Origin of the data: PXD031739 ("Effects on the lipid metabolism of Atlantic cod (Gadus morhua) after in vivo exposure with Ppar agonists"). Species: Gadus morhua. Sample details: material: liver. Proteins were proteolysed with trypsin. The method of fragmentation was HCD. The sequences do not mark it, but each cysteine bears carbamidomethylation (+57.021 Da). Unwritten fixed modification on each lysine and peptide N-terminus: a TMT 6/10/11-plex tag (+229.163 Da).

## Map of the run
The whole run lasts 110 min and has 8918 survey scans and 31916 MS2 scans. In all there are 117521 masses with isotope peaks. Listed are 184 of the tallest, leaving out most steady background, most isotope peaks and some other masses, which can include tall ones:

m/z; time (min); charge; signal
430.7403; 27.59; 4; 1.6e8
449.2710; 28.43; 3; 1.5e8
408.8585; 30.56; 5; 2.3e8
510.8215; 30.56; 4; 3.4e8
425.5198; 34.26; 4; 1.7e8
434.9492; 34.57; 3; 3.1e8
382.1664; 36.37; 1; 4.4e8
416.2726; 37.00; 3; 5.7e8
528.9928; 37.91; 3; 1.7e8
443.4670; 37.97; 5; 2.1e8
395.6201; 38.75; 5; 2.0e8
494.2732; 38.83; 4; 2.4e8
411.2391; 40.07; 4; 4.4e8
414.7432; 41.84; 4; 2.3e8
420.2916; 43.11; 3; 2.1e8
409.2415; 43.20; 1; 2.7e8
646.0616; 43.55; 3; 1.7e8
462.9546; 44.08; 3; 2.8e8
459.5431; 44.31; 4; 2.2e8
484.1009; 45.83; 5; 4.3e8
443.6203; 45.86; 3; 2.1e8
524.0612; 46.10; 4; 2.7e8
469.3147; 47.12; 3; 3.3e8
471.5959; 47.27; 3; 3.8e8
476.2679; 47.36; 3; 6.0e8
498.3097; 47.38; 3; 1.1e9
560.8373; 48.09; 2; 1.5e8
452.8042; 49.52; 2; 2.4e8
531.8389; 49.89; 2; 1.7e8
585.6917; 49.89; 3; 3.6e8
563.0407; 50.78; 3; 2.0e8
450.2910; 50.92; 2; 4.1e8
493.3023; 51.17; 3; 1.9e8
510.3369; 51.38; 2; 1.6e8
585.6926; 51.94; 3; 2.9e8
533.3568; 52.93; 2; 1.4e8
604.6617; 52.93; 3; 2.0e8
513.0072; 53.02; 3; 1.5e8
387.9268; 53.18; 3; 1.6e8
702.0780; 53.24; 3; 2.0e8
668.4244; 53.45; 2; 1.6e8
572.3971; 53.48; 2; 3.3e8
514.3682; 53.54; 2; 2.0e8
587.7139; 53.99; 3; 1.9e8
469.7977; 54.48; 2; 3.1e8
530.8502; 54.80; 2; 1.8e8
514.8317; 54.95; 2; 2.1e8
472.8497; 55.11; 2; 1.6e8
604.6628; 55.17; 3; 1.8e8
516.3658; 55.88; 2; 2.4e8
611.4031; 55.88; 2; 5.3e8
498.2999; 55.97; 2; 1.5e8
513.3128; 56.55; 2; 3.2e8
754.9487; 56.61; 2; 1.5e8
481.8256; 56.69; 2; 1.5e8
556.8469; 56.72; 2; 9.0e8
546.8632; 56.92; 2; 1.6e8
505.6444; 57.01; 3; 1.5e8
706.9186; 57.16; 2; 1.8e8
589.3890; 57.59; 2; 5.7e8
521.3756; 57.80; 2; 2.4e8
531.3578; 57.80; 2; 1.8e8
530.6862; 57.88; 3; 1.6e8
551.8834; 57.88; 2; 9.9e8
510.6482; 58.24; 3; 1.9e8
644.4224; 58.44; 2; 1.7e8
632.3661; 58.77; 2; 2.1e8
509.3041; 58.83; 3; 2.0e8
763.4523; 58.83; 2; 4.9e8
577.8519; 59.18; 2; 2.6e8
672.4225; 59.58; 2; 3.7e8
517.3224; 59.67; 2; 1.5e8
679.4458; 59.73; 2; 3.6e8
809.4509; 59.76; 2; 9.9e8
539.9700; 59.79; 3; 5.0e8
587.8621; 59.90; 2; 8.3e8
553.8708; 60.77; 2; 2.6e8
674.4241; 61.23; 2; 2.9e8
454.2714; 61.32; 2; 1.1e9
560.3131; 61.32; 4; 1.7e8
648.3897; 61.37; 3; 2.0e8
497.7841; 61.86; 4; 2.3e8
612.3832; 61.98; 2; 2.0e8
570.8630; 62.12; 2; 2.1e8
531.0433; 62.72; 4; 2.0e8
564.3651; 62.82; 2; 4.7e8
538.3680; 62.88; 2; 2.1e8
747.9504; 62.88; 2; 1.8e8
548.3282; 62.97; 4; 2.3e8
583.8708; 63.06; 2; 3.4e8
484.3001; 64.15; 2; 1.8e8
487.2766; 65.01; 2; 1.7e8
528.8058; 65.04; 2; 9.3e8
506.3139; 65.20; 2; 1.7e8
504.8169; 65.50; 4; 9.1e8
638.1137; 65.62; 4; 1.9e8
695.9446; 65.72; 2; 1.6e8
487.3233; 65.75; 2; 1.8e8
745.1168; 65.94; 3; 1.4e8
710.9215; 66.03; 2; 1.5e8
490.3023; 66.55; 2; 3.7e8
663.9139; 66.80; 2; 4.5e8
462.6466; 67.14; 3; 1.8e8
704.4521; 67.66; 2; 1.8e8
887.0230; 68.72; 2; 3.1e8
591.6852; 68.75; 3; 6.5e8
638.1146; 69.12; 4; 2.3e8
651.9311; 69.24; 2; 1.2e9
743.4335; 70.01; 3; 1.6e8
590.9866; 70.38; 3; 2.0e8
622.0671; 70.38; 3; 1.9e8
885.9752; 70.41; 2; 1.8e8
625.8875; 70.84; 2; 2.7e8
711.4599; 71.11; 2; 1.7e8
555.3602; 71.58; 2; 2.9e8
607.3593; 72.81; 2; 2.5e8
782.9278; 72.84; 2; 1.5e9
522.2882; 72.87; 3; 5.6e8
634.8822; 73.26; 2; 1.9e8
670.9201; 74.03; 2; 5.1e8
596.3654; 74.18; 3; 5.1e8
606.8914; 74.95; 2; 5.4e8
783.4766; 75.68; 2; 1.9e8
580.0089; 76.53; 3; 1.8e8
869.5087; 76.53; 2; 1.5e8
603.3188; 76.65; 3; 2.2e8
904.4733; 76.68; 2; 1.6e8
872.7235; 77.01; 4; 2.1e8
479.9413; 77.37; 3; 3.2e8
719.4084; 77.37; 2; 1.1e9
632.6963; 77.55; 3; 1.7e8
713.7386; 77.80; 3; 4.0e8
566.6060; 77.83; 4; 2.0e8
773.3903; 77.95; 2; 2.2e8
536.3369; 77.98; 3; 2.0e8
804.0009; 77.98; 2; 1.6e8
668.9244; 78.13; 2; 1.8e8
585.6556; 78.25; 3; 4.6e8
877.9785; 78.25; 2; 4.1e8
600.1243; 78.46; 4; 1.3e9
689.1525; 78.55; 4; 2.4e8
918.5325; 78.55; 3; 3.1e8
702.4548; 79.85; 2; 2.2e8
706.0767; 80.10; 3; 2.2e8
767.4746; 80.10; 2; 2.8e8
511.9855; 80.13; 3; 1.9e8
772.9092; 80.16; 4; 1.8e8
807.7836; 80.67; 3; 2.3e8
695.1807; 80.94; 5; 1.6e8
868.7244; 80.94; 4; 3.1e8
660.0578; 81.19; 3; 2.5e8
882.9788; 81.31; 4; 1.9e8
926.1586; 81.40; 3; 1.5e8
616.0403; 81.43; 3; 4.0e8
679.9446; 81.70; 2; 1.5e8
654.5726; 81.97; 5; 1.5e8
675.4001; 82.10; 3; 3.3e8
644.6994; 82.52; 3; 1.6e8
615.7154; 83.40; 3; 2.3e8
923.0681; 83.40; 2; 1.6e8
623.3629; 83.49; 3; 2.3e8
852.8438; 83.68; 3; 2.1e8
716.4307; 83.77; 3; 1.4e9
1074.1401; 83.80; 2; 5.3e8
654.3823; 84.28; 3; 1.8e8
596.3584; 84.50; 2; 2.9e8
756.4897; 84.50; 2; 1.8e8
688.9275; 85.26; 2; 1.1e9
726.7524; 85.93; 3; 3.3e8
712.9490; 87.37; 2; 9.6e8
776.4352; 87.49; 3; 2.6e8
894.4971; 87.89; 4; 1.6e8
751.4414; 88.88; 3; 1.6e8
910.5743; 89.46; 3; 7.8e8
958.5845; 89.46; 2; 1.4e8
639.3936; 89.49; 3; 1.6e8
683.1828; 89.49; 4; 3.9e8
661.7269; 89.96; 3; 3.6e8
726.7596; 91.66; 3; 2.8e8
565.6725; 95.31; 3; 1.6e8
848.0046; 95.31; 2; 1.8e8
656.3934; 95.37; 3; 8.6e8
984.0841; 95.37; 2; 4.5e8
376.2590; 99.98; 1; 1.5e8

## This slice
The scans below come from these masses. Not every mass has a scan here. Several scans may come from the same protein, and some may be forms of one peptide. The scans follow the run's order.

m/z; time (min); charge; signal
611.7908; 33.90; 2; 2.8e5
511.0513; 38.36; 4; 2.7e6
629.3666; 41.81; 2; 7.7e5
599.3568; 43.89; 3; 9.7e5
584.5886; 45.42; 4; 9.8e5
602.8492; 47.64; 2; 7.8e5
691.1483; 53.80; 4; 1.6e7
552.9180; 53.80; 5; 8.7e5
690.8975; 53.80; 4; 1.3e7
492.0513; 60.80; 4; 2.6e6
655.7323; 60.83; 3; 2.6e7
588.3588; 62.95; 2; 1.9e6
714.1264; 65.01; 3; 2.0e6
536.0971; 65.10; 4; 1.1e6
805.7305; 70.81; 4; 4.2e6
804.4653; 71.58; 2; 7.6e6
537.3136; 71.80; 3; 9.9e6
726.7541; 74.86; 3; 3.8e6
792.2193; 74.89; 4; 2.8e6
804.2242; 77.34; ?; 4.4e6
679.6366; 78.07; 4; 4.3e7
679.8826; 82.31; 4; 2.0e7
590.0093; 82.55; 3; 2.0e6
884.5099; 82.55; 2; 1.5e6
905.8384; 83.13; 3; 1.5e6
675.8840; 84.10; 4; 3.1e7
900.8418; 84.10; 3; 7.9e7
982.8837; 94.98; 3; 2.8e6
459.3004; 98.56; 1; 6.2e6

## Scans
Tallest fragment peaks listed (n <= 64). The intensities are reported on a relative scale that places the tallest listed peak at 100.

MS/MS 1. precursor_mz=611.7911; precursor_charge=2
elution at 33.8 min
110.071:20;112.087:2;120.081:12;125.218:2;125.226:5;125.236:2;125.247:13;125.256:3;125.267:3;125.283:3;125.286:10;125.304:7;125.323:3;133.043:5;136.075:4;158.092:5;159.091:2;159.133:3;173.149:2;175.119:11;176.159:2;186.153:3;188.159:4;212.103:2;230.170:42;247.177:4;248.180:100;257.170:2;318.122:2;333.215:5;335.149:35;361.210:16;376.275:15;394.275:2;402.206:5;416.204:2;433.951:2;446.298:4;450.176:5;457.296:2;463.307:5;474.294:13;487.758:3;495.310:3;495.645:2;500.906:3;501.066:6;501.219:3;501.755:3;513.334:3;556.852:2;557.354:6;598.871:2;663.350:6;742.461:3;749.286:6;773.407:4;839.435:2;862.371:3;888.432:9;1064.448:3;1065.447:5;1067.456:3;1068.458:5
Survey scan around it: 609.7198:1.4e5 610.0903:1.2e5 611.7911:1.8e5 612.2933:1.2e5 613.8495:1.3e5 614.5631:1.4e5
Peak identities: 175.119 -> y1, 335.149 -> y2, 450.176 -> y3, 749.286 -> y6, 862.371 -> y7, 361.210 -> b1, 474.294 -> b2, 773.407 -> b5, 888.432 -> b6, 158.092 -> y1-NH3, 318.122 -> y2-NH3, 333.215 -> a1, 446.298 -> a2, 112.087 -> imm(R-NH3), 133.043 -> imm(C(cam)), 230.170 -> intact tag
Candidate peptides:
- MLPSDDCR	0.70

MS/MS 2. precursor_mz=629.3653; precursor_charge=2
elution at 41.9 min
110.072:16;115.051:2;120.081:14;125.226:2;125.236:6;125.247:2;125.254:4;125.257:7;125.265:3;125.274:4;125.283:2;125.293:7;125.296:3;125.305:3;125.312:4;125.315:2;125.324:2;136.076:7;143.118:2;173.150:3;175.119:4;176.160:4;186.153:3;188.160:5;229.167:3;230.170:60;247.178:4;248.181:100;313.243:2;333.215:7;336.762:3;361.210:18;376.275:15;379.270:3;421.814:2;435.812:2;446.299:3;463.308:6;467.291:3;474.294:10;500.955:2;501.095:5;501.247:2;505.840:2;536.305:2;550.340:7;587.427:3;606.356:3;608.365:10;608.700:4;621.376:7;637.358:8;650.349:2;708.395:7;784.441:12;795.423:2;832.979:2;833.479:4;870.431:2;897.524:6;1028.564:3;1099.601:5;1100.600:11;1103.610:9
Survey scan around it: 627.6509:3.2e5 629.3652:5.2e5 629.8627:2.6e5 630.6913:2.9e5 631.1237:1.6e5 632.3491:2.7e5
Peak identities: 376.275 -> y1, 463.308 -> y2, 550.340 -> y3, 621.376 -> y4, 784.441 -> y5, 897.524 -> y6, 361.210 -> b1, 474.294 -> b2, 637.358 -> b3, 708.395 -> b4, 795.423 -> b5, 333.215 -> a1, 446.299 -> a2, 136.076 -> imm(Y), 230.170 -> intact tag
Candidate peptides:
- MIYASSK	0.95
- MLYASSK	0.05
These differ only by I and L, which have the same mass.

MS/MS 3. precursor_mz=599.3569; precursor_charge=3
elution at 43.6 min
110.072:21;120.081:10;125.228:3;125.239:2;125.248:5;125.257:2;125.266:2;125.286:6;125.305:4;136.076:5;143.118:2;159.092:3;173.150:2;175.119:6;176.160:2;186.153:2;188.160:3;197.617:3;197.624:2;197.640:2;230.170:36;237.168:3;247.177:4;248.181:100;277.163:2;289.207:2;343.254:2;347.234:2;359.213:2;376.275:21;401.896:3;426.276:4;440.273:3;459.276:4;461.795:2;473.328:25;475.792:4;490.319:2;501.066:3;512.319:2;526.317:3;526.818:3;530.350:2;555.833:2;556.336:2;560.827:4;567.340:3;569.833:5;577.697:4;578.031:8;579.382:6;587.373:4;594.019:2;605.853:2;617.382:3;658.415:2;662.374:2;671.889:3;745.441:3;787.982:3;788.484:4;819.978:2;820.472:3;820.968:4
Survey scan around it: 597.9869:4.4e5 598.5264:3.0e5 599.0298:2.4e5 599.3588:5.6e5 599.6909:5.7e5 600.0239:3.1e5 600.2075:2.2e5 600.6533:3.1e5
Peak identities: 376.275 -> y1, 473.328 -> y2, 237.168 -> y2++, 587.373 -> y3, 658.415 -> y4, 745.441 -> y5, 347.234 -> b4++, 440.273 -> b5++, 475.792 -> b6++, 526.317 -> b7++, 569.833 -> b8++, 662.374 -> b10++, 579.382 -> b3-NH3, 560.827 -> b8-H2O++, 159.092 -> imm(W), 230.170 -> intact tag, 526.818 -> b7++ 13C
Candidate peptides:
- RPLPWATSANPK	0.99

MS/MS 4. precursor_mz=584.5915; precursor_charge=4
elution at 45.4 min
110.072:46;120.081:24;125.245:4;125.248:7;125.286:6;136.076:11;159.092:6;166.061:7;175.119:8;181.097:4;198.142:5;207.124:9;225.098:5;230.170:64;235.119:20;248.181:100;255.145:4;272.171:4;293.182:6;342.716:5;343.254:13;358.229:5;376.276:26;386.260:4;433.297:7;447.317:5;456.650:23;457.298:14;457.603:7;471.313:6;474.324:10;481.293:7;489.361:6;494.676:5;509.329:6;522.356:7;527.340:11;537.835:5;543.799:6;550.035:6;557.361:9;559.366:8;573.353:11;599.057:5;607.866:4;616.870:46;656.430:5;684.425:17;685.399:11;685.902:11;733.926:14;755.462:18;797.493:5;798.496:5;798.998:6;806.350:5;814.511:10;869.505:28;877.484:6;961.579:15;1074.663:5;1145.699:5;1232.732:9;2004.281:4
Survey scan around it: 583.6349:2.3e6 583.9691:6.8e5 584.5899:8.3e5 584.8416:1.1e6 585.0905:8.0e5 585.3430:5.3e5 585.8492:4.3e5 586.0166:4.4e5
Peak identities: 175.119 -> y1, 272.171 -> y2, 814.511 -> y6, 961.579 -> y7, 481.293 -> y7++, 1074.663 -> y8, 537.835 -> y8++, 1145.699 -> y9, 573.353 -> y9++, 1232.732 -> y10, 616.870 -> y10++, 685.399 -> y11++, 733.926 -> y12++, 343.254 -> b1, 457.298 -> b2, 684.425 -> b4, 755.462 -> b5, 869.505 -> b6, 255.145 -> y2-NH3, 607.866 -> y10-H2O++, 543.799 -> b8-NH3++, 557.361 -> a3, 656.430 -> a4, 207.124 -> internal-PH-CO, 225.098 -> internal-HS, 235.119 -> internal-PH, 110.072 -> imm(H), 120.081 -> imm(F), 230.170 -> intact tag, 685.902 -> y11++ 13C
Candidate peptides:
- LNQVANPHSAIFGGAKPR	0.99

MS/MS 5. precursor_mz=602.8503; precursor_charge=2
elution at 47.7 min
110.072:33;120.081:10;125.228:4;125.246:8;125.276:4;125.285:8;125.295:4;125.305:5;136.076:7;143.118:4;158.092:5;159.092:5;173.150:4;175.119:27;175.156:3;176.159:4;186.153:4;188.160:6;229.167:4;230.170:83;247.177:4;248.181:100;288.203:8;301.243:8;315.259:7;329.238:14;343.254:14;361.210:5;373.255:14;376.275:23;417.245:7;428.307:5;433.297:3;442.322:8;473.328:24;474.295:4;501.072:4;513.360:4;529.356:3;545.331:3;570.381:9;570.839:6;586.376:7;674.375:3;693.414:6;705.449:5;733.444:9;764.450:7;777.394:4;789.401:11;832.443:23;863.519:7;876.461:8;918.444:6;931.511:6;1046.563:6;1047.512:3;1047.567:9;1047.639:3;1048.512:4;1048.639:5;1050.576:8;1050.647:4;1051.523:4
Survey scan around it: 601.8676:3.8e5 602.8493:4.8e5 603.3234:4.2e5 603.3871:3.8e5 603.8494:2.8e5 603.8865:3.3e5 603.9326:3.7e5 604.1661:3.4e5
Peak identities: 175.119 -> y1, 373.255 -> y3, 777.394 -> y7, 876.461 -> y8, 329.238 -> b1, 428.307 -> b2, 529.356 -> b3, 586.376 -> b4, 832.443 -> b6, 931.511 -> b7, 158.092 -> y1-NH3, 301.243 -> a1, 230.170 -> intact tag
Candidate peptides:
- VVTGMDVVR	0.90
Likely also present: MLAEDELR [z=2] - 288.203 -> y2, 417.245 -> y3, 474.295 -> b2, 545.331 -> b3, 674.375 -> b4, 789.401 -> b5, 918.444 -> b6

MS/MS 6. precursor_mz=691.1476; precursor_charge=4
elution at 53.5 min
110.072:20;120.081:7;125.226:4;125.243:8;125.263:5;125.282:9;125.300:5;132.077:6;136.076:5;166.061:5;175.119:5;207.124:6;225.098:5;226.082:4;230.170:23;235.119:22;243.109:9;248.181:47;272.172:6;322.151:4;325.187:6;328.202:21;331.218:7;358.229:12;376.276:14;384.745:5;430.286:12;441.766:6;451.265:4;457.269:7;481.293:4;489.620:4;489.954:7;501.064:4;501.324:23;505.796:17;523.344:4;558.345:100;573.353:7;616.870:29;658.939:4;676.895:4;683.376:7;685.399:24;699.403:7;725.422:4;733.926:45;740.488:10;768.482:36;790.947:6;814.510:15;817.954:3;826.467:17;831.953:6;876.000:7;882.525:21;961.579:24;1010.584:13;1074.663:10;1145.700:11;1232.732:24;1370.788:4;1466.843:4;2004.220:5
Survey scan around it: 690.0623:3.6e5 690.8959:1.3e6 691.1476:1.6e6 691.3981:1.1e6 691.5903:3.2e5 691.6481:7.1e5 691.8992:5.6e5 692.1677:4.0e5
Peak identities: 175.119 -> y1, 272.172 -> y2, 814.510 -> y6, 961.579 -> y7, 481.293 -> y7++, 1074.663 -> y8, 1145.700 -> y9, 573.353 -> y9++, 1232.732 -> y10, 616.870 -> y10++, 685.399 -> y11++, 457.269 -> y11+++, 1466.843 -> y12, 733.926 -> y12++, 489.620 -> y12+++, 790.947 -> y13++, 826.467 -> y14++, 876.000 -> y15++, 331.218 -> b1, 430.286 -> b2, 501.324 -> b3, 558.345 -> b4, 768.482 -> b6, 882.525 -> b7, 1010.584 -> b8, 817.954 -> y14-NH3++, 740.488 -> a6, 207.124 -> internal-PH-CO, 225.098 -> internal-HS, 235.119 -> internal-PH, 243.109 -> internal-NQ, 322.151 -> internal-PHS, 325.187 -> internal-PLN, 110.072 -> imm(H), 120.081 -> imm(F), 230.170 -> intact tag, 489.954 -> y12+++ 13C
Candidate peptides:
- TVAGPLNQVANPHSAIFGGAKPR selected as M+1	0.99

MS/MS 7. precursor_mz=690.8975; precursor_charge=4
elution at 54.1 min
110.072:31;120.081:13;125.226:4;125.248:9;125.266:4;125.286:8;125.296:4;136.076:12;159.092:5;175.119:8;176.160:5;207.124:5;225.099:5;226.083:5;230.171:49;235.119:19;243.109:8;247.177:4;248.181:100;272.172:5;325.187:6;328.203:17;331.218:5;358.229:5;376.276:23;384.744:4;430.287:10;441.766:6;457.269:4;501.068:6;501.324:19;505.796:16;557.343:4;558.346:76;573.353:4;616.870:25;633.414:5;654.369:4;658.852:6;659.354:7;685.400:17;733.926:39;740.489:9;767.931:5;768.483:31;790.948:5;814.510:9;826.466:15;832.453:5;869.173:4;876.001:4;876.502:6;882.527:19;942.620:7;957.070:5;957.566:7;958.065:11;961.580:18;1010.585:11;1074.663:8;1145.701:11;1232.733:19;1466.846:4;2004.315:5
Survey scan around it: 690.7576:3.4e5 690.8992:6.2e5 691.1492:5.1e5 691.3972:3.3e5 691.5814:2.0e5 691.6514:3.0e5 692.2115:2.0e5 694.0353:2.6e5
Relative to scan 4, this peptide measures about 425.22 Da heavier. Shared peaks include scan 4's y7, y8, y9, y9++, y10, y10++, y11++ and y12++. Moved by the same mass: that scan's b1 to 768.483 (b6 here), b2 to 882.527 (b7 here).
Peak identities: 175.119 -> y1, 272.172 -> y2, 814.510 -> y6, 961.580 -> y7, 1074.663 -> y8, 1145.701 -> y9, 573.353 -> y9++, 1232.733 -> y10, 616.870 -> y10++, 685.400 -> y11++, 457.269 -> y11+++, 1466.846 -> y12, 733.926 -> y12++, 790.948 -> y13++, 826.466 -> y14++, 876.001 -> y15++, 331.218 -> b1, 430.287 -> b2, 501.324 -> b3, 558.346 -> b4, 768.483 -> b6, 882.527 -> b7, 1010.585 -> b8, 740.489 -> a6, 207.124 -> internal-PH-CO, 225.099 -> internal-HS, 235.119 -> internal-PH, 243.109 -> internal-NQ, 325.187 -> internal-PLN, 110.072 -> imm(H), 120.081 -> imm(F), 230.171 -> intact tag, 876.502 -> y15++ 13C
Candidate peptides:
- TVAGPLNQVANPHSAIFGGAKPR	0.99

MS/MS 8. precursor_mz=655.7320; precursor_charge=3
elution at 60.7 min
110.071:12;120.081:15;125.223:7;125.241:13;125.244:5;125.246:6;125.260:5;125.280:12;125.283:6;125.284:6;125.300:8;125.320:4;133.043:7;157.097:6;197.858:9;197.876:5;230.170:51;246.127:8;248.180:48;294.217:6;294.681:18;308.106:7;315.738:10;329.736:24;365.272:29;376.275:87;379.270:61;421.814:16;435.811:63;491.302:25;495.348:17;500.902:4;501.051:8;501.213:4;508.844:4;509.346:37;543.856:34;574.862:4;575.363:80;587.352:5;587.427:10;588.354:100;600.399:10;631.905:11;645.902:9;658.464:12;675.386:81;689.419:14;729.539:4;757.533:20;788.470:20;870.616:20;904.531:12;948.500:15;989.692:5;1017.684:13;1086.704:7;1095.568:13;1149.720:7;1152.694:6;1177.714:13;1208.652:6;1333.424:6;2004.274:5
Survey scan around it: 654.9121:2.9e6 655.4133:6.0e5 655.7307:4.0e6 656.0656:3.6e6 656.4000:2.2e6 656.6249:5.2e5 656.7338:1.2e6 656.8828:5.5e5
Peak identities: 376.275 -> y1, 491.302 -> y2, 588.354 -> y3, 294.681 -> y3++, 675.386 -> y4, 788.470 -> y5, 948.500 -> y6, 1095.568 -> y7, 1208.652 -> y8, 587.427 -> b1, 294.217 -> b1++, 658.464 -> b2, 329.736 -> b2++, 757.533 -> b3, 379.270 -> b3++, 870.616 -> b4, 435.811 -> b4++, 1017.684 -> b5, 509.346 -> b5++, 1177.714 -> b6, 645.902 -> b7++, 689.419 -> b8++, 729.539 -> a3, 989.692 -> a5, 1149.720 -> a6, 308.106 -> internal-FC, 120.081 -> imm(F), 133.043 -> imm(C(cam)), 230.170 -> intact tag
Candidate peptides:
- KAVLFCISPDK	0.99

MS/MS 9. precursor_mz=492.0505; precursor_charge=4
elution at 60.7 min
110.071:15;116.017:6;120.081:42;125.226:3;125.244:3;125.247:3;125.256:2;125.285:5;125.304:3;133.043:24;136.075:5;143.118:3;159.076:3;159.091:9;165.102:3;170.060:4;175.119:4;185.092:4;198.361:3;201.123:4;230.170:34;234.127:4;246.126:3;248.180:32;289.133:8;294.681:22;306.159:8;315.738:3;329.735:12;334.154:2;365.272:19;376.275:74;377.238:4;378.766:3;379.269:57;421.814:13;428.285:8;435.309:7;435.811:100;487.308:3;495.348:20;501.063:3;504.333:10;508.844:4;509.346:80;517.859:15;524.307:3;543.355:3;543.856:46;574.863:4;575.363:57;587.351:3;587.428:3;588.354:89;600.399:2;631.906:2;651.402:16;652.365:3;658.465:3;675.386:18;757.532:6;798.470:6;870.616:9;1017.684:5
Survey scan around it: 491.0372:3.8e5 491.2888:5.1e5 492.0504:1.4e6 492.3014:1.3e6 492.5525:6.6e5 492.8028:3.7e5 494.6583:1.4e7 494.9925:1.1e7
The same neutral mass as scan 8, at another charge and at about the same time. Shared peaks include that scan's b4, b4++, b5, b5++, y1, y3, y3++ and y4.
Peak identities: 376.275 -> y1, 588.354 -> y3, 294.681 -> y3++, 675.386 -> y4, 587.428 -> b1, 658.465 -> b2, 329.735 -> b2++, 757.532 -> b3, 379.269 -> b3++, 870.616 -> b4, 435.811 -> b4++, 1017.684 -> b5, 509.346 -> b5++, 185.092 -> internal-SP, 201.123 -> internal-IS, 120.081 -> imm(F), 133.043 -> imm(C(cam)), 230.170 -> intact tag
Candidate peptides:
- KAVLFCISPDK	0.99

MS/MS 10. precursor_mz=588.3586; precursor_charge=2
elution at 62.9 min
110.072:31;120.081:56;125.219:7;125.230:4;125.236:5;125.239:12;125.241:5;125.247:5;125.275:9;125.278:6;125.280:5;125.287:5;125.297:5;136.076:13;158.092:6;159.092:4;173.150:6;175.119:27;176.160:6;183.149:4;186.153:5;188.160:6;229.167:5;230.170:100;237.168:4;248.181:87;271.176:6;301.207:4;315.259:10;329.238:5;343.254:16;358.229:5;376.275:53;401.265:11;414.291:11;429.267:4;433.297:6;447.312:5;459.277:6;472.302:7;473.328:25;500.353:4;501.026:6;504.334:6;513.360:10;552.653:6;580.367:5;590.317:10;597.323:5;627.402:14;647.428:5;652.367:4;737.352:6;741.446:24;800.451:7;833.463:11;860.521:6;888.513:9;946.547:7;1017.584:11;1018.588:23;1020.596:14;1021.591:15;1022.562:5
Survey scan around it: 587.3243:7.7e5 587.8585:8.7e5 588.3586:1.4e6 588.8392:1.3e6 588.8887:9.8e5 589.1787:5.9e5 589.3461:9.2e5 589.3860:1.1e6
Peak identities: 175.119 -> y1, 833.463 -> y7, 343.254 -> b1, 414.291 -> b2, 513.360 -> b3, 627.402 -> b4, 741.446 -> b5, 888.513 -> b6, 158.092 -> y1-NH3, 271.176 -> y2-NH3, 315.259 -> a1, 860.521 -> a6, 120.081 -> imm(F), 230.170 -> intact tag
Candidate peptides:
- LAVNNFLR	0.90

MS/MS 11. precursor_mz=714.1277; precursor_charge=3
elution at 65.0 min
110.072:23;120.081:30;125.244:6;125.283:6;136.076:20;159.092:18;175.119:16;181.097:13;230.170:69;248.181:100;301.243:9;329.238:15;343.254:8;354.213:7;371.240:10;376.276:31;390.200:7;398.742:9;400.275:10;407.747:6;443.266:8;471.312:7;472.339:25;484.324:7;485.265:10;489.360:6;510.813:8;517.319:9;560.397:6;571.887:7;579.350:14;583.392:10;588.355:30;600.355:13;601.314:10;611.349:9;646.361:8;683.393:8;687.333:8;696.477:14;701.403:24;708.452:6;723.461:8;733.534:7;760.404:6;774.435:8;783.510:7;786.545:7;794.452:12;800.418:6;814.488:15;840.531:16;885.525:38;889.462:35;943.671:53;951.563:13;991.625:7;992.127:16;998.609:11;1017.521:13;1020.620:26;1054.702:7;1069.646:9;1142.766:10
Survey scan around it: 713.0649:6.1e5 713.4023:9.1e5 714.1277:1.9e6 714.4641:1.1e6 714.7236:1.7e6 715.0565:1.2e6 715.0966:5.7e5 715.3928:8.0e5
Peak identities: 376.276 -> y1, 733.534 -> y2, 943.671 -> y4, 472.339 -> y4++, 1142.766 -> y6, 571.887 -> y6++, 329.238 -> b1, 400.275 -> b2, 471.312 -> b3, 600.355 -> b4, 701.403 -> b5, 814.488 -> b6, 885.525 -> b7, 998.609 -> b8, 1069.646 -> b9, 1054.702 -> y5-NH3, 683.393 -> b5-H2O, 301.243 -> a1, 708.452 -> precursor-NH3+++, 230.170 -> intact tag
Candidate peptides:
- VAAETLALAQPLKK	0.99

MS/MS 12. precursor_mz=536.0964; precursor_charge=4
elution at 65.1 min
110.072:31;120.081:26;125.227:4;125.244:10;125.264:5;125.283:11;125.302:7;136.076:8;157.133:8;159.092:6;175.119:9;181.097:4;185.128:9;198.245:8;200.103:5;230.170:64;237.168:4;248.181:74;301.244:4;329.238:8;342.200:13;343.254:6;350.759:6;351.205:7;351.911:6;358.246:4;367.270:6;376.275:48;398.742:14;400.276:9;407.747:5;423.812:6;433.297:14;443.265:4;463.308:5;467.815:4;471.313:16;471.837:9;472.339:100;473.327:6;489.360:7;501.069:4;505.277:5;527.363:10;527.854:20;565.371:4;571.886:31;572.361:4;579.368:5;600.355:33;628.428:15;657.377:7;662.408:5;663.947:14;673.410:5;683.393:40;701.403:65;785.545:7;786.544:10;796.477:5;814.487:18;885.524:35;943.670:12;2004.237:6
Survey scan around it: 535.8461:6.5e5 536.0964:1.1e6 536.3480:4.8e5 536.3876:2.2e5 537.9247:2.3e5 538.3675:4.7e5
Peak identities: 376.275 -> y1, 367.270 -> y2++, 423.812 -> y3++, 943.670 -> y4, 472.339 -> y4++, 571.886 -> y6++, 628.428 -> y7++, 663.947 -> y8++, 329.238 -> b1, 400.276 -> b2, 471.313 -> b3, 600.355 -> b4, 701.403 -> b5, 814.487 -> b6, 885.524 -> b7, 527.854 -> y5-NH3++, 683.393 -> b5-H2O, 796.477 -> b6-H2O, 301.244 -> a1, 572.361 -> a4, 673.410 -> a5, 157.133 -> internal-LA-CO, 185.128 -> internal-LA, 200.103 -> internal-AQ, 230.170 -> intact tag
Candidate peptides:
- VAAETLALAQPLKK selected as M+1	0.99

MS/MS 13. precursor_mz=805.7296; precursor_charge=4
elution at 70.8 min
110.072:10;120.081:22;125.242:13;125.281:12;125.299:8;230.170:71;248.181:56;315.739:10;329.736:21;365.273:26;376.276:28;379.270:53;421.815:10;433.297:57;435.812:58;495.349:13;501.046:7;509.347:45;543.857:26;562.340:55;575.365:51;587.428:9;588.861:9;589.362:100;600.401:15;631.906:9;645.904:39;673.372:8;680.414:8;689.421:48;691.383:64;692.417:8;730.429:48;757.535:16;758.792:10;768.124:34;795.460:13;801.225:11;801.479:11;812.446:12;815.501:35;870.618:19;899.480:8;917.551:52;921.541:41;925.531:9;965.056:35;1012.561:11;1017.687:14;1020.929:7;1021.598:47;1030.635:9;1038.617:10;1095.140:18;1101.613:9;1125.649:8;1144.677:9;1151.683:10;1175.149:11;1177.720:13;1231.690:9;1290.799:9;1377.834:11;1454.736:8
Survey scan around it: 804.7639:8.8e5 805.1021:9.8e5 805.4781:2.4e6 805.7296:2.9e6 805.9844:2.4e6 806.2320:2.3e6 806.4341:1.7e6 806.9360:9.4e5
Peak identities: 376.276 -> y1, 433.297 -> y2, 562.340 -> y3, 691.383 -> y4, 917.551 -> y6, 1030.635 -> y7, 1144.677 -> y8, 815.501 -> y10++, 921.541 -> y12++, 965.056 -> y13++, 1021.598 -> y14++, 1101.613 -> y15++, 1175.149 -> y16++, 1231.690 -> y17++, 587.428 -> b1, 329.736 -> b2++, 757.535 -> b3, 379.270 -> b3++, 870.618 -> b4, 435.812 -> b4++, 1017.687 -> b5, 509.347 -> b5++, 1177.720 -> b6, 589.362 -> b6++, 1290.799 -> b7, 645.904 -> b7++, 1377.834 -> b8, 689.421 -> b8++, 795.460 -> b10++, 692.417 -> b12+++, 1095.140 -> b13++, 730.429 -> b13+++, 1151.683 -> b14++, 768.124 -> b14+++, 673.372 -> y4-H2O, 680.414 -> b8-H2O++, 801.225 -> precursor-NH3++++, 812.446 -> internal-PDKQN, 925.531 -> internal-PDKQNI, 120.081 -> imm(F), 230.170 -> intact tag, 801.479 -> precursor-NH3++++ 13C
Candidate peptides:
- KAVLFCISPDKQNIILEEGK selected as M+1	0.99

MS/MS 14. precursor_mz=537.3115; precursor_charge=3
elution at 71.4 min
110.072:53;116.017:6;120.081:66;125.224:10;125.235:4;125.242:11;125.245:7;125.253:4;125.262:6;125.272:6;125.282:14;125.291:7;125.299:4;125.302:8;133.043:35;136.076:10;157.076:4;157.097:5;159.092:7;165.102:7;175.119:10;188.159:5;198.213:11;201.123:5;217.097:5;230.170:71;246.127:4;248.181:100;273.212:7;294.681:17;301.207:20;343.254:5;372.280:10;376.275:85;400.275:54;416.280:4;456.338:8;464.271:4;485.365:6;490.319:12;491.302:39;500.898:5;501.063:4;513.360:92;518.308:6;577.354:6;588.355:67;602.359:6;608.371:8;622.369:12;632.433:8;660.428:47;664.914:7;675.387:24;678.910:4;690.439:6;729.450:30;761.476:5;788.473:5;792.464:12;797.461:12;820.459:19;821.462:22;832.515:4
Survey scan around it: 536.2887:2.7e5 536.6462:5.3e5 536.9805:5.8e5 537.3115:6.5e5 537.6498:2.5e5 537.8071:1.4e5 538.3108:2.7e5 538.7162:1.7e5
Peak identities: 376.275 -> y1, 491.302 -> y2, 588.355 -> y3, 294.681 -> y3++, 675.387 -> y4, 788.473 -> y5, 301.207 -> b1, 400.275 -> b2, 513.360 -> b3, 660.428 -> b4, 820.459 -> b5, 273.212 -> a1, 372.280 -> a2, 485.365 -> a3, 632.433 -> a4, 792.464 -> a5, 201.123 -> internal-IS, 120.081 -> imm(F), 133.043 -> imm(C(cam)), 230.170 -> intact tag, 821.462 -> b5 13C
Candidate peptides:
- AVLFCISPDK selected as M+2	0.90

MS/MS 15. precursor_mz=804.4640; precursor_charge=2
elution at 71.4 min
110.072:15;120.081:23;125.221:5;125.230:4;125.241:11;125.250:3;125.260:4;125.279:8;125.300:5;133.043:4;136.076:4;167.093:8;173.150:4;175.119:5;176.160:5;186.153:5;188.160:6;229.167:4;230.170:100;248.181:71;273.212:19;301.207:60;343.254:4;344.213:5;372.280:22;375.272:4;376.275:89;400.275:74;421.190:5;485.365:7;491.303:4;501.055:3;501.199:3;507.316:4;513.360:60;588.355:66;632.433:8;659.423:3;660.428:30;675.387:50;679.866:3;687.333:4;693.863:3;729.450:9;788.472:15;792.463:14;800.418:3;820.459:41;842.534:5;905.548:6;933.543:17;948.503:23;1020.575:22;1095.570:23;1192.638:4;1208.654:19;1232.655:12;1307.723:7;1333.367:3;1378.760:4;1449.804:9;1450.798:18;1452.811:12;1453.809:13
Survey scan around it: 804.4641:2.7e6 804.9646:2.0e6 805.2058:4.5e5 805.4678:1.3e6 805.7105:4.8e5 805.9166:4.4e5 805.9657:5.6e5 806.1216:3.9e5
Compared with scan 9, this peptide measures about 357.26 Da lighter. Shared peaks include that scan's y1, y3 and y4. Moved by the same mass: that scan's b2 to 301.207 (b1 here), b3 to 400.275 (b2 here), b4 to 513.360 (b3 here), b5 to 660.428 (b4 here).
Peak identities: 376.275 -> y1, 491.303 -> y2, 588.355 -> y3, 675.387 -> y4, 788.472 -> y5, 948.503 -> y6, 1095.570 -> y7, 1208.654 -> y8, 1307.723 -> y9, 301.207 -> b1, 400.275 -> b2, 513.360 -> b3, 660.428 -> b4, 820.459 -> b5, 933.543 -> b6, 1020.575 -> b7, 1232.655 -> b9, 273.212 -> a1, 372.280 -> a2, 485.365 -> a3, 632.433 -> a4, 792.463 -> a5, 905.548 -> a6, 421.190 -> internal-LFC, 120.081 -> imm(F), 133.043 -> imm(C(cam)), 230.170 -> intact tag
Candidate peptides:
- AVLFCISPDK	0.99

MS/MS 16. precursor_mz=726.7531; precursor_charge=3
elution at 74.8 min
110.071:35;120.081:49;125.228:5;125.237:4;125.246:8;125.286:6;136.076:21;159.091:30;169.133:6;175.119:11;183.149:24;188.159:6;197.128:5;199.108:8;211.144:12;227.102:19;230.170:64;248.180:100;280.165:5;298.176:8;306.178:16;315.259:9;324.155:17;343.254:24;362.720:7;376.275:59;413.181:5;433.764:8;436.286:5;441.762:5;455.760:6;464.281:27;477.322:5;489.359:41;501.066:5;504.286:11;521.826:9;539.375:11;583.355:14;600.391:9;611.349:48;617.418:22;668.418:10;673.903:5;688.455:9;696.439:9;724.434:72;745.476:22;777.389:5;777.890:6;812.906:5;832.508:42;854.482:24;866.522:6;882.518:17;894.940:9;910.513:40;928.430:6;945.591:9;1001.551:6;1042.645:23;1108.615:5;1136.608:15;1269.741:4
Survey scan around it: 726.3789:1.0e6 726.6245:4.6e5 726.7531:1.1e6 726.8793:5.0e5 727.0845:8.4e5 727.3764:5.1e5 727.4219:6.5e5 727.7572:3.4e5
Peak identities: 376.275 -> y1, 489.359 -> y2, 617.418 -> y3, 688.455 -> y4, 745.476 -> y5, 832.508 -> y6, 945.591 -> y7, 1042.645 -> y8, 521.826 -> y8++, 464.281 -> b2, 611.349 -> b3, 306.178 -> b3++, 724.434 -> b4, 362.720 -> b4++, 910.513 -> b5, 455.760 -> b5++, 504.286 -> b6++, 1136.608 -> b7, 600.391 -> y3-NH3, 436.286 -> a2, 583.355 -> a3, 696.439 -> a4, 882.518 -> a5, 1108.615 -> a7, 183.149 -> internal-PL-CO, 199.108 -> internal-PE-CO, 211.144 -> internal-PL, 227.102 -> internal-PE, 280.165 -> internal-PLS-H2O, 298.176 -> internal-PLS, 324.155 -> internal-PEP, 413.181 -> internal-WPE, 110.071 -> imm(H), 120.081 -> imm(F), 159.091 -> imm(W), 230.170 -> intact tag
Candidate peptides:
- PHFLWPEPLSGAQLK	0.99

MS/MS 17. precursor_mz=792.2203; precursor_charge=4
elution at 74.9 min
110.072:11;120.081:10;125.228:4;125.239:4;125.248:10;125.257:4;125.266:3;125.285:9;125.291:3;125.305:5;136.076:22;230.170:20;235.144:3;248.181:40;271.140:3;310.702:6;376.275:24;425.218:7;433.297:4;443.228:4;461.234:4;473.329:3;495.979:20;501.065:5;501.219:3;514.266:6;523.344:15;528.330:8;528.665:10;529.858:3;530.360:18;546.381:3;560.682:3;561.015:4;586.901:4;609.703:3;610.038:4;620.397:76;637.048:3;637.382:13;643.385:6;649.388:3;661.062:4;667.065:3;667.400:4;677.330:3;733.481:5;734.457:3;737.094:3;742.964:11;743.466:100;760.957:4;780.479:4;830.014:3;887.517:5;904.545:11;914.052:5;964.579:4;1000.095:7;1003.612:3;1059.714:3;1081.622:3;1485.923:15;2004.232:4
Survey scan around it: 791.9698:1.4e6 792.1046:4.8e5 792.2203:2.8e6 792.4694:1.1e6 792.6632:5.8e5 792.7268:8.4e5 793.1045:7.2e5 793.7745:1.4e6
Peak identities: 376.275 -> y1, 523.344 -> y2, 620.397 -> y3, 310.702 -> y3++, 733.481 -> y4, 904.545 -> y6, 1003.612 -> y7, 1059.714 -> b3, 530.360 -> b3++, 586.901 -> b4++, 1485.923 -> b7, 743.466 -> b7++, 495.979 -> b7+++, 528.330 -> b8+++, 560.682 -> b9+++, 914.052 -> b10++, 609.703 -> b10+++, 964.579 -> b11++, 643.385 -> b11+++, 1000.095 -> b12++, 667.065 -> b12+++, 1081.622 -> b13++, 887.517 -> y6-NH3, 734.457 -> b7-H2O++, 271.140 -> internal-VGN, 443.228 -> internal-PPFT, 514.266 -> internal-PPFTA, 677.330 -> internal-PPFTAY, 120.081 -> imm(F), 136.076 -> imm(Y), 230.170 -> intact tag, 528.665 -> b8+++ 13C, 561.015 -> b9+++ 13C, 610.038 -> b10+++ 13C, 667.400 -> b12+++ 13C
Candidate peptides:
- KKDLPTDPPFTAYVGNLPFK selected as M+1	0.99

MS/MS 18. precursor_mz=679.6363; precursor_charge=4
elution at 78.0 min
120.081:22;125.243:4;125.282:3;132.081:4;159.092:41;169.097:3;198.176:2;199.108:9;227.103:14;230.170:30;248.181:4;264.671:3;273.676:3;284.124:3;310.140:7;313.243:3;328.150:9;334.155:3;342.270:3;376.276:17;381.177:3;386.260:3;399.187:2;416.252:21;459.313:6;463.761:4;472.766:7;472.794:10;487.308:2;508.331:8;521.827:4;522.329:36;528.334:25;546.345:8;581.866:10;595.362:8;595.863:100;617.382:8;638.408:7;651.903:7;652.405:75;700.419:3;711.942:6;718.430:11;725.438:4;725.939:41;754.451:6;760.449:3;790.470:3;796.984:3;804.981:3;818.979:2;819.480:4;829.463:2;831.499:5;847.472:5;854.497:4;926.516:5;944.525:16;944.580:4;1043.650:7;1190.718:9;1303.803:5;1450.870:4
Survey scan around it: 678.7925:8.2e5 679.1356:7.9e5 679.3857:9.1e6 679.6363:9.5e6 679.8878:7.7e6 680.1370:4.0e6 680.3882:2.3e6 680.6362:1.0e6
Peak identities: 376.276 -> y1, 831.499 -> b3, 416.252 -> b3++, 944.580 -> b4, 472.794 -> b4++, 1043.650 -> b5, 522.329 -> b5++, 1190.718 -> b6, 595.863 -> b6++, 1303.803 -> b7, 652.405 -> b7++, 1450.870 -> b8, 725.939 -> b8++, 818.979 -> b9++, 854.497 -> b10++, 459.313 -> y2-CH4SO, 546.345 -> y3-CH4SO, 617.382 -> y4-CH4SO, 718.430 -> y5-CH4SO, 847.472 -> y6-CH4SO, 944.525 -> y7-CH4SO, 169.097 -> internal-AP, 199.108 -> internal-PE-CO, 227.103 -> internal-PE, 310.140 -> internal-PET-H2O, 328.150 -> internal-PET, 334.155 -> internal-FW, 399.187 -> internal-APET, 120.081 -> imm(F), 159.092 -> imm(W), 230.170 -> intact tag, 819.480 -> b9++ 13C
Candidate peptides:
- KEDLVFIFWAPETASM(ox)K	0.90

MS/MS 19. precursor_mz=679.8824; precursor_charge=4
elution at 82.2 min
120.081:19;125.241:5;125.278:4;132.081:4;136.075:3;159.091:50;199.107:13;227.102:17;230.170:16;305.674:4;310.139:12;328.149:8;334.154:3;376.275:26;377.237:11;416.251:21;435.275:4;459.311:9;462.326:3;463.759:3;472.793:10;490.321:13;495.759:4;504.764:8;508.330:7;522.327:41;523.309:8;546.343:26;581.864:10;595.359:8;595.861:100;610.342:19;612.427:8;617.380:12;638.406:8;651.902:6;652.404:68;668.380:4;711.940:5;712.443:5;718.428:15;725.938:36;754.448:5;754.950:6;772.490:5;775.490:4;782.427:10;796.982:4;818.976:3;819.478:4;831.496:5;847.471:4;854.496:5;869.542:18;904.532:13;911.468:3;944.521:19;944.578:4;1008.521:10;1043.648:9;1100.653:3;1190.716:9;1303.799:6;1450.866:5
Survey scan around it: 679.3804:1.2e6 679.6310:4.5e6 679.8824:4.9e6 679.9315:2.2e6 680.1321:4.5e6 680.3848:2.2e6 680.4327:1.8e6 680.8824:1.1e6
Peak identities: 376.275 -> y1, 523.309 -> y2, 610.342 -> y3, 305.674 -> y3++, 782.427 -> y5, 911.468 -> y6, 1008.521 -> y7, 504.764 -> y7++, 831.496 -> b3, 416.251 -> b3++, 944.578 -> b4, 472.793 -> b4++, 1043.648 -> b5, 522.327 -> b5++, 1190.716 -> b6, 595.861 -> b6++, 1303.799 -> b7, 652.404 -> b7++, 1450.866 -> b8, 725.938 -> b8++, 818.976 -> b9++, 854.496 -> b10++, 459.311 -> y2-CH4SO, 546.343 -> y3-CH4SO, 617.380 -> y4-CH4SO, 718.428 -> y5-CH4SO, 847.471 -> y6-CH4SO, 944.521 -> y7-CH4SO, 495.759 -> y7-H2O++, 199.107 -> internal-PE-CO, 227.102 -> internal-PE, 310.139 -> internal-PET-H2O, 328.149 -> internal-PET, 334.154 -> internal-FW, 120.081 -> imm(F), 159.091 -> imm(W), 230.170 -> intact tag, 819.478 -> b9++ 13C
Candidate peptides:
- KEDLVFIFWAPETASM(ox)K selected as M+1	0.99

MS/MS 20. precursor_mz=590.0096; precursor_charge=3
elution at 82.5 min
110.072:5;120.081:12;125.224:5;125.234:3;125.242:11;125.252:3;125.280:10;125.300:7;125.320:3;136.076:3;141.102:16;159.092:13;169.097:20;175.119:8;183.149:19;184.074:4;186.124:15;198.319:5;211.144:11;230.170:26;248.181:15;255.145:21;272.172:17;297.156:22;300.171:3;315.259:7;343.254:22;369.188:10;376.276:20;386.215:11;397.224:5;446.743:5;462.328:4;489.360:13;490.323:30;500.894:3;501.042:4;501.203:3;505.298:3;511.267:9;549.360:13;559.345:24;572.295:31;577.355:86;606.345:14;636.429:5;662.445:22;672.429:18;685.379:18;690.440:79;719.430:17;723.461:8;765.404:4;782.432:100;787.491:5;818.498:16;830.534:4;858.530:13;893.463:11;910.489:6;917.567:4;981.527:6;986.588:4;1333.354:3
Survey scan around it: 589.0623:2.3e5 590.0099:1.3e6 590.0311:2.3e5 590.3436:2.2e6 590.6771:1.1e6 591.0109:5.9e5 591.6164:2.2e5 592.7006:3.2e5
Peak identities: 175.119 -> y1, 272.172 -> y2, 386.215 -> y3, 572.295 -> y4, 685.379 -> y5, 782.432 -> y6, 910.489 -> y7, 981.527 -> y8, 343.254 -> b1, 490.323 -> b2, 577.355 -> b3, 690.440 -> b4, 787.491 -> b5, 858.530 -> b6, 986.588 -> b7, 255.145 -> y2-NH3, 369.188 -> y3-NH3, 765.404 -> y6-NH3, 893.463 -> y7-NH3, 559.345 -> b3-H2O, 672.429 -> b4-H2O, 315.259 -> a1, 462.328 -> a2, 549.360 -> a3, 662.445 -> a4, 830.534 -> a6, 141.102 -> internal-PA-CO, 169.097 -> internal-PA, 183.149 -> internal-LP-CO, 211.144 -> internal-LP, 297.156 -> internal-PAQ, 300.171 -> internal-LW, 397.224 -> internal-PLW, 511.267 -> internal-PLWN, 120.081 -> imm(F), 159.092 -> imm(W), 230.170 -> intact tag
Candidate peptides:
- LFSLPAQPLWNPR	0.99

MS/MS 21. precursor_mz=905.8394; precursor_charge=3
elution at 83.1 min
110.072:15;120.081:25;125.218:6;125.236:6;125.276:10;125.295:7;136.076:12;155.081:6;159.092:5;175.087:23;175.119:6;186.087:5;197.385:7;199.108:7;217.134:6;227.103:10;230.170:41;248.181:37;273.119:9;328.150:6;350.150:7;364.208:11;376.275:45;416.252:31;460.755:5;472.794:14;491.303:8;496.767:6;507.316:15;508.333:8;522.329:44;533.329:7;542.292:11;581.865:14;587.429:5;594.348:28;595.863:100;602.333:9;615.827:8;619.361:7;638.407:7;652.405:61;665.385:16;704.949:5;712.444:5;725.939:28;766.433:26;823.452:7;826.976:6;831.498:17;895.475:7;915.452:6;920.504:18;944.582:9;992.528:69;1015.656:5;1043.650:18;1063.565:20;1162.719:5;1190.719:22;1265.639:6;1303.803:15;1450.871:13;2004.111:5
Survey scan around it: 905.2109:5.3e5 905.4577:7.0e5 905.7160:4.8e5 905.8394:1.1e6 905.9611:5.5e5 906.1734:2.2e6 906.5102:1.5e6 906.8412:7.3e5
The same neutral mass as scan 18, at another charge, but 5 min later. A modification may sit on another residue here, which would move the fragments between the two sites. Recurring here: scan 18's b5++, b6, b6++, b7, b7++, b8, b8++ and y1.
Peak identities: 376.275 -> y1, 507.316 -> y2, 594.348 -> y3, 665.385 -> y4, 766.433 -> y5, 895.475 -> y6, 992.528 -> y7, 496.767 -> y7++, 1063.565 -> y8, 1265.639 -> y9, 587.429 -> b1, 831.498 -> b3, 416.252 -> b3++, 944.582 -> b4, 472.794 -> b4++, 1043.650 -> b5, 522.329 -> b5++, 1190.719 -> b6, 595.863 -> b6++, 1303.803 -> b7, 652.405 -> b7++, 1450.871 -> b8, 725.939 -> b8++, 826.976 -> b9++, 1015.656 -> a5, 1162.719 -> a6, 199.108 -> internal-PE-CO, 227.103 -> internal-PE, 328.150 -> internal-PET, 350.150 -> internal-FW(ox), 120.081 -> imm(F), 159.092 -> imm(W), 230.170 -> intact tag
Candidate peptides:
- KEDLVFIFW(ox)APETASMK	0.99

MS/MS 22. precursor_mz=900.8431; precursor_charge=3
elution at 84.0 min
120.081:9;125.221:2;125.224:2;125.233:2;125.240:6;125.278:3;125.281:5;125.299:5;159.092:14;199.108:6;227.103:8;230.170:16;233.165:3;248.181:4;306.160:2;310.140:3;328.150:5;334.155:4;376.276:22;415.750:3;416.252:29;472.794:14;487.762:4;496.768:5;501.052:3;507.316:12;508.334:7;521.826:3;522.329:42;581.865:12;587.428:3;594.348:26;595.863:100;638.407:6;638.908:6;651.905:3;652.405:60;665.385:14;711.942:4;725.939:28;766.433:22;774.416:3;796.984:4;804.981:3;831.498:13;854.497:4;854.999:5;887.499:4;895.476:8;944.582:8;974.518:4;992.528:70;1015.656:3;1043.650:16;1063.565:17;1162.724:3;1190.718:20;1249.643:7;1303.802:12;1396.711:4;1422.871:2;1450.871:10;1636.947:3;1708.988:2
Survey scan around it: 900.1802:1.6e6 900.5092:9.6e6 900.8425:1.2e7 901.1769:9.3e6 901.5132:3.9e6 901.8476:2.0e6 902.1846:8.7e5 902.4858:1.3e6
Peak identities: 376.276 -> y1, 507.316 -> y2, 594.348 -> y3, 665.385 -> y4, 766.433 -> y5, 895.476 -> y6, 992.528 -> y7, 496.768 -> y7++, 1063.565 -> y8, 1249.643 -> y9, 1396.711 -> y10, 587.428 -> b1, 831.498 -> b3, 416.252 -> b3++, 944.582 -> b4, 472.794 -> b4++, 1043.650 -> b5, 522.329 -> b5++, 1190.718 -> b6, 595.863 -> b6++, 1303.802 -> b7, 652.405 -> b7++, 1450.871 -> b8, 725.939 -> b8++, 1636.947 -> b9, 854.497 -> b10++, 974.518 -> y7-H2O, 487.762 -> y7-H2O++, 1015.656 -> a5, 1162.724 -> a6, 1422.871 -> a8, 199.108 -> internal-PE-CO, 227.103 -> internal-PE, 306.160 -> internal-FW-CO, 310.140 -> internal-PET-H2O, 328.150 -> internal-PET, 334.155 -> internal-FW, 120.081 -> imm(F), 159.092 -> imm(W), 230.170 -> intact tag, 854.999 -> b10++ 13C
Candidate peptides:
- KEDLVFIFWAPETASMK selected as M+1	0.99

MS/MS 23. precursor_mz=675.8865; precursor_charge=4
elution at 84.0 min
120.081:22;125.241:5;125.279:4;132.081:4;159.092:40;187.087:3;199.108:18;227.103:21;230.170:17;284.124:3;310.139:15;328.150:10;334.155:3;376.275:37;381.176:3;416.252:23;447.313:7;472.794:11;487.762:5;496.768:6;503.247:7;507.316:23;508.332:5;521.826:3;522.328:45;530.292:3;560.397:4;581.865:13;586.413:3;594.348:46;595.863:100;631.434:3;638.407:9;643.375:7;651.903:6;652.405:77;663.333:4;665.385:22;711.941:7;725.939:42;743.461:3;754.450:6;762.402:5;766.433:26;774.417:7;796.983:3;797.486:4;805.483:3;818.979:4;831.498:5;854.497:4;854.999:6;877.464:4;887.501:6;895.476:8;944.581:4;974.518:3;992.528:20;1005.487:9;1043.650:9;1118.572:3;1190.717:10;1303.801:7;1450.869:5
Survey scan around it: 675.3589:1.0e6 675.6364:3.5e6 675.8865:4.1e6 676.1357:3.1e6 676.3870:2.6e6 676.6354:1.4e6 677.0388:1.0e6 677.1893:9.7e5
Peak identities: 376.275 -> y1, 507.316 -> y2, 594.348 -> y3, 665.385 -> y4, 766.433 -> y5, 895.476 -> y6, 992.528 -> y7, 496.768 -> y7++, 831.498 -> b3, 416.252 -> b3++, 944.581 -> b4, 472.794 -> b4++, 1043.650 -> b5, 522.328 -> b5++, 1190.717 -> b6, 595.863 -> b6++, 1303.801 -> b7, 652.405 -> b7++, 1450.869 -> b8, 725.939 -> b8++, 818.979 -> b9++, 854.497 -> b10++, 877.464 -> y6-H2O, 974.518 -> y7-H2O, 487.762 -> y7-H2O++, 199.108 -> internal-PE-CO, 227.103 -> internal-PE, 310.139 -> internal-PET-H2O, 328.150 -> internal-PET, 334.155 -> internal-FW, 120.081 -> imm(F), 159.092 -> imm(W), 230.170 -> intact tag, 854.999 -> b10++ 13C
Candidate peptides:
- KEDLVFIFWAPETASMK selected as M+1	0.99

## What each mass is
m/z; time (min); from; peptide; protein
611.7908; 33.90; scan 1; MLPSDDCR (uncertain); Cofilin 1 (A0A8C4Z0K8), if the peptide is right
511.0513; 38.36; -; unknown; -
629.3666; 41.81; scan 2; MIYASSK; Cofilin 1 (A0A8C4Z0K8)
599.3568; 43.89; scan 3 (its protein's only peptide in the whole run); RPLPWATSANPK; MTHFR (rests on one peptide)
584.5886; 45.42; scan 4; LNQVANPHSAIFGGAKPR; Eukaryotic translation initiation factor 4H (A0A8C5F6J5)
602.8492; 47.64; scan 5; VVTGMDVVR; Peptidyl-prolyl cis-trans isomerase (A0A8C5BVG9)
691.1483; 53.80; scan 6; TVAGPLNQVANPHSAIFGGAKPR selected as M+1; Eukaryotic translation initiation factor 4H (A0A8C5F6J5)
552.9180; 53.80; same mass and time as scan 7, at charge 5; TVAGPLNQVANPHSAIFGGAKPR; Eukaryotic translation initiation factor 4H (A0A8C5F6J5)
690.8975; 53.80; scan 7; TVAGPLNQVANPHSAIFGGAKPR; Eukaryotic translation initiation factor 4H (A0A8C5F6J5)
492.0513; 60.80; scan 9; KAVLFCISPDK; Cofilin 1 (A0A8C4Z0K8)
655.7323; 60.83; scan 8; KAVLFCISPDK; Cofilin 1 (A0A8C4Z0K8)
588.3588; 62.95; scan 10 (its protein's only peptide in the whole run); LAVNNFLR; itgav (rests on one peptide)
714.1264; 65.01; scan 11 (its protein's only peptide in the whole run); VAAETLALAQPLKK; SEPTIN8 (rests on one peptide)
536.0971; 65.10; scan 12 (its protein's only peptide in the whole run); VAAETLALAQPLKK selected as M+1; SEPTIN8 (rests on one peptide)
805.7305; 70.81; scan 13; KAVLFCISPDKQNIILEEGK selected as M+1; Cofilin 1 (A0A8C4Z0K8)
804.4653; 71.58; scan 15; AVLFCISPDK; Cofilin 1 (A0A8C4Z0K8)
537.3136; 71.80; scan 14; AVLFCISPDK selected as M+2; Cofilin 1 (A0A8C4Z0K8)
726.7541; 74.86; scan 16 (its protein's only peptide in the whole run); PHFLWPEPLSGAQLK; CHPT1 (rests on one peptide)
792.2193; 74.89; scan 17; KKDLPTDPPFTAYVGNLPFK selected as M+1; Eukaryotic translation initiation factor 4H (A0A8C5F6J5)
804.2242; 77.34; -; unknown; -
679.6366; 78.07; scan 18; KEDLVFIFWAPETASM(ox)K; Cofilin 1 (A0A8C4Z0K8)
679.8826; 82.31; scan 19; KEDLVFIFWAPETASM(ox)K selected as M+1; Cofilin 1 (A0A8C4Z0K8)
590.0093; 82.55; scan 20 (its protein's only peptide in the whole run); LFSLPAQPLWNPR; rad21 (rests on one peptide)
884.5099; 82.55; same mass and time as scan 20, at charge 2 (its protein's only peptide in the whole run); LFSLPAQPLWNPR; rad21 (rests on one peptide)
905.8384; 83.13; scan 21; KEDLVFIFW(ox)APETASMK; Cofilin 1 (A0A8C4Z0K8)
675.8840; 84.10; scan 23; KEDLVFIFWAPETASMK selected as M+1; Cofilin 1 (A0A8C4Z0K8)
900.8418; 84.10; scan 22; KEDLVFIFWAPETASMK selected as M+1; Cofilin 1 (A0A8C4Z0K8)
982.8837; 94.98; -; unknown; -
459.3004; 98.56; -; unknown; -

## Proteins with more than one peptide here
- Scans 2, 8, 9, 13, 14, 15, 18, 19, 21, 22 and 23: 5 peptides of Cofilin 1 (A0A8C4Z0K8). These scans cover residues 52-71, 114-130 and 133-139 of its 184 residues. Scan 1 may belong here too.
- Scans 4, 6, 7 and 17: 3 peptides of Eukaryotic translation initiation factor 4H (A0A8C5F6J5). These scans cover residues 36-55 and 232-254 of its 263 residues.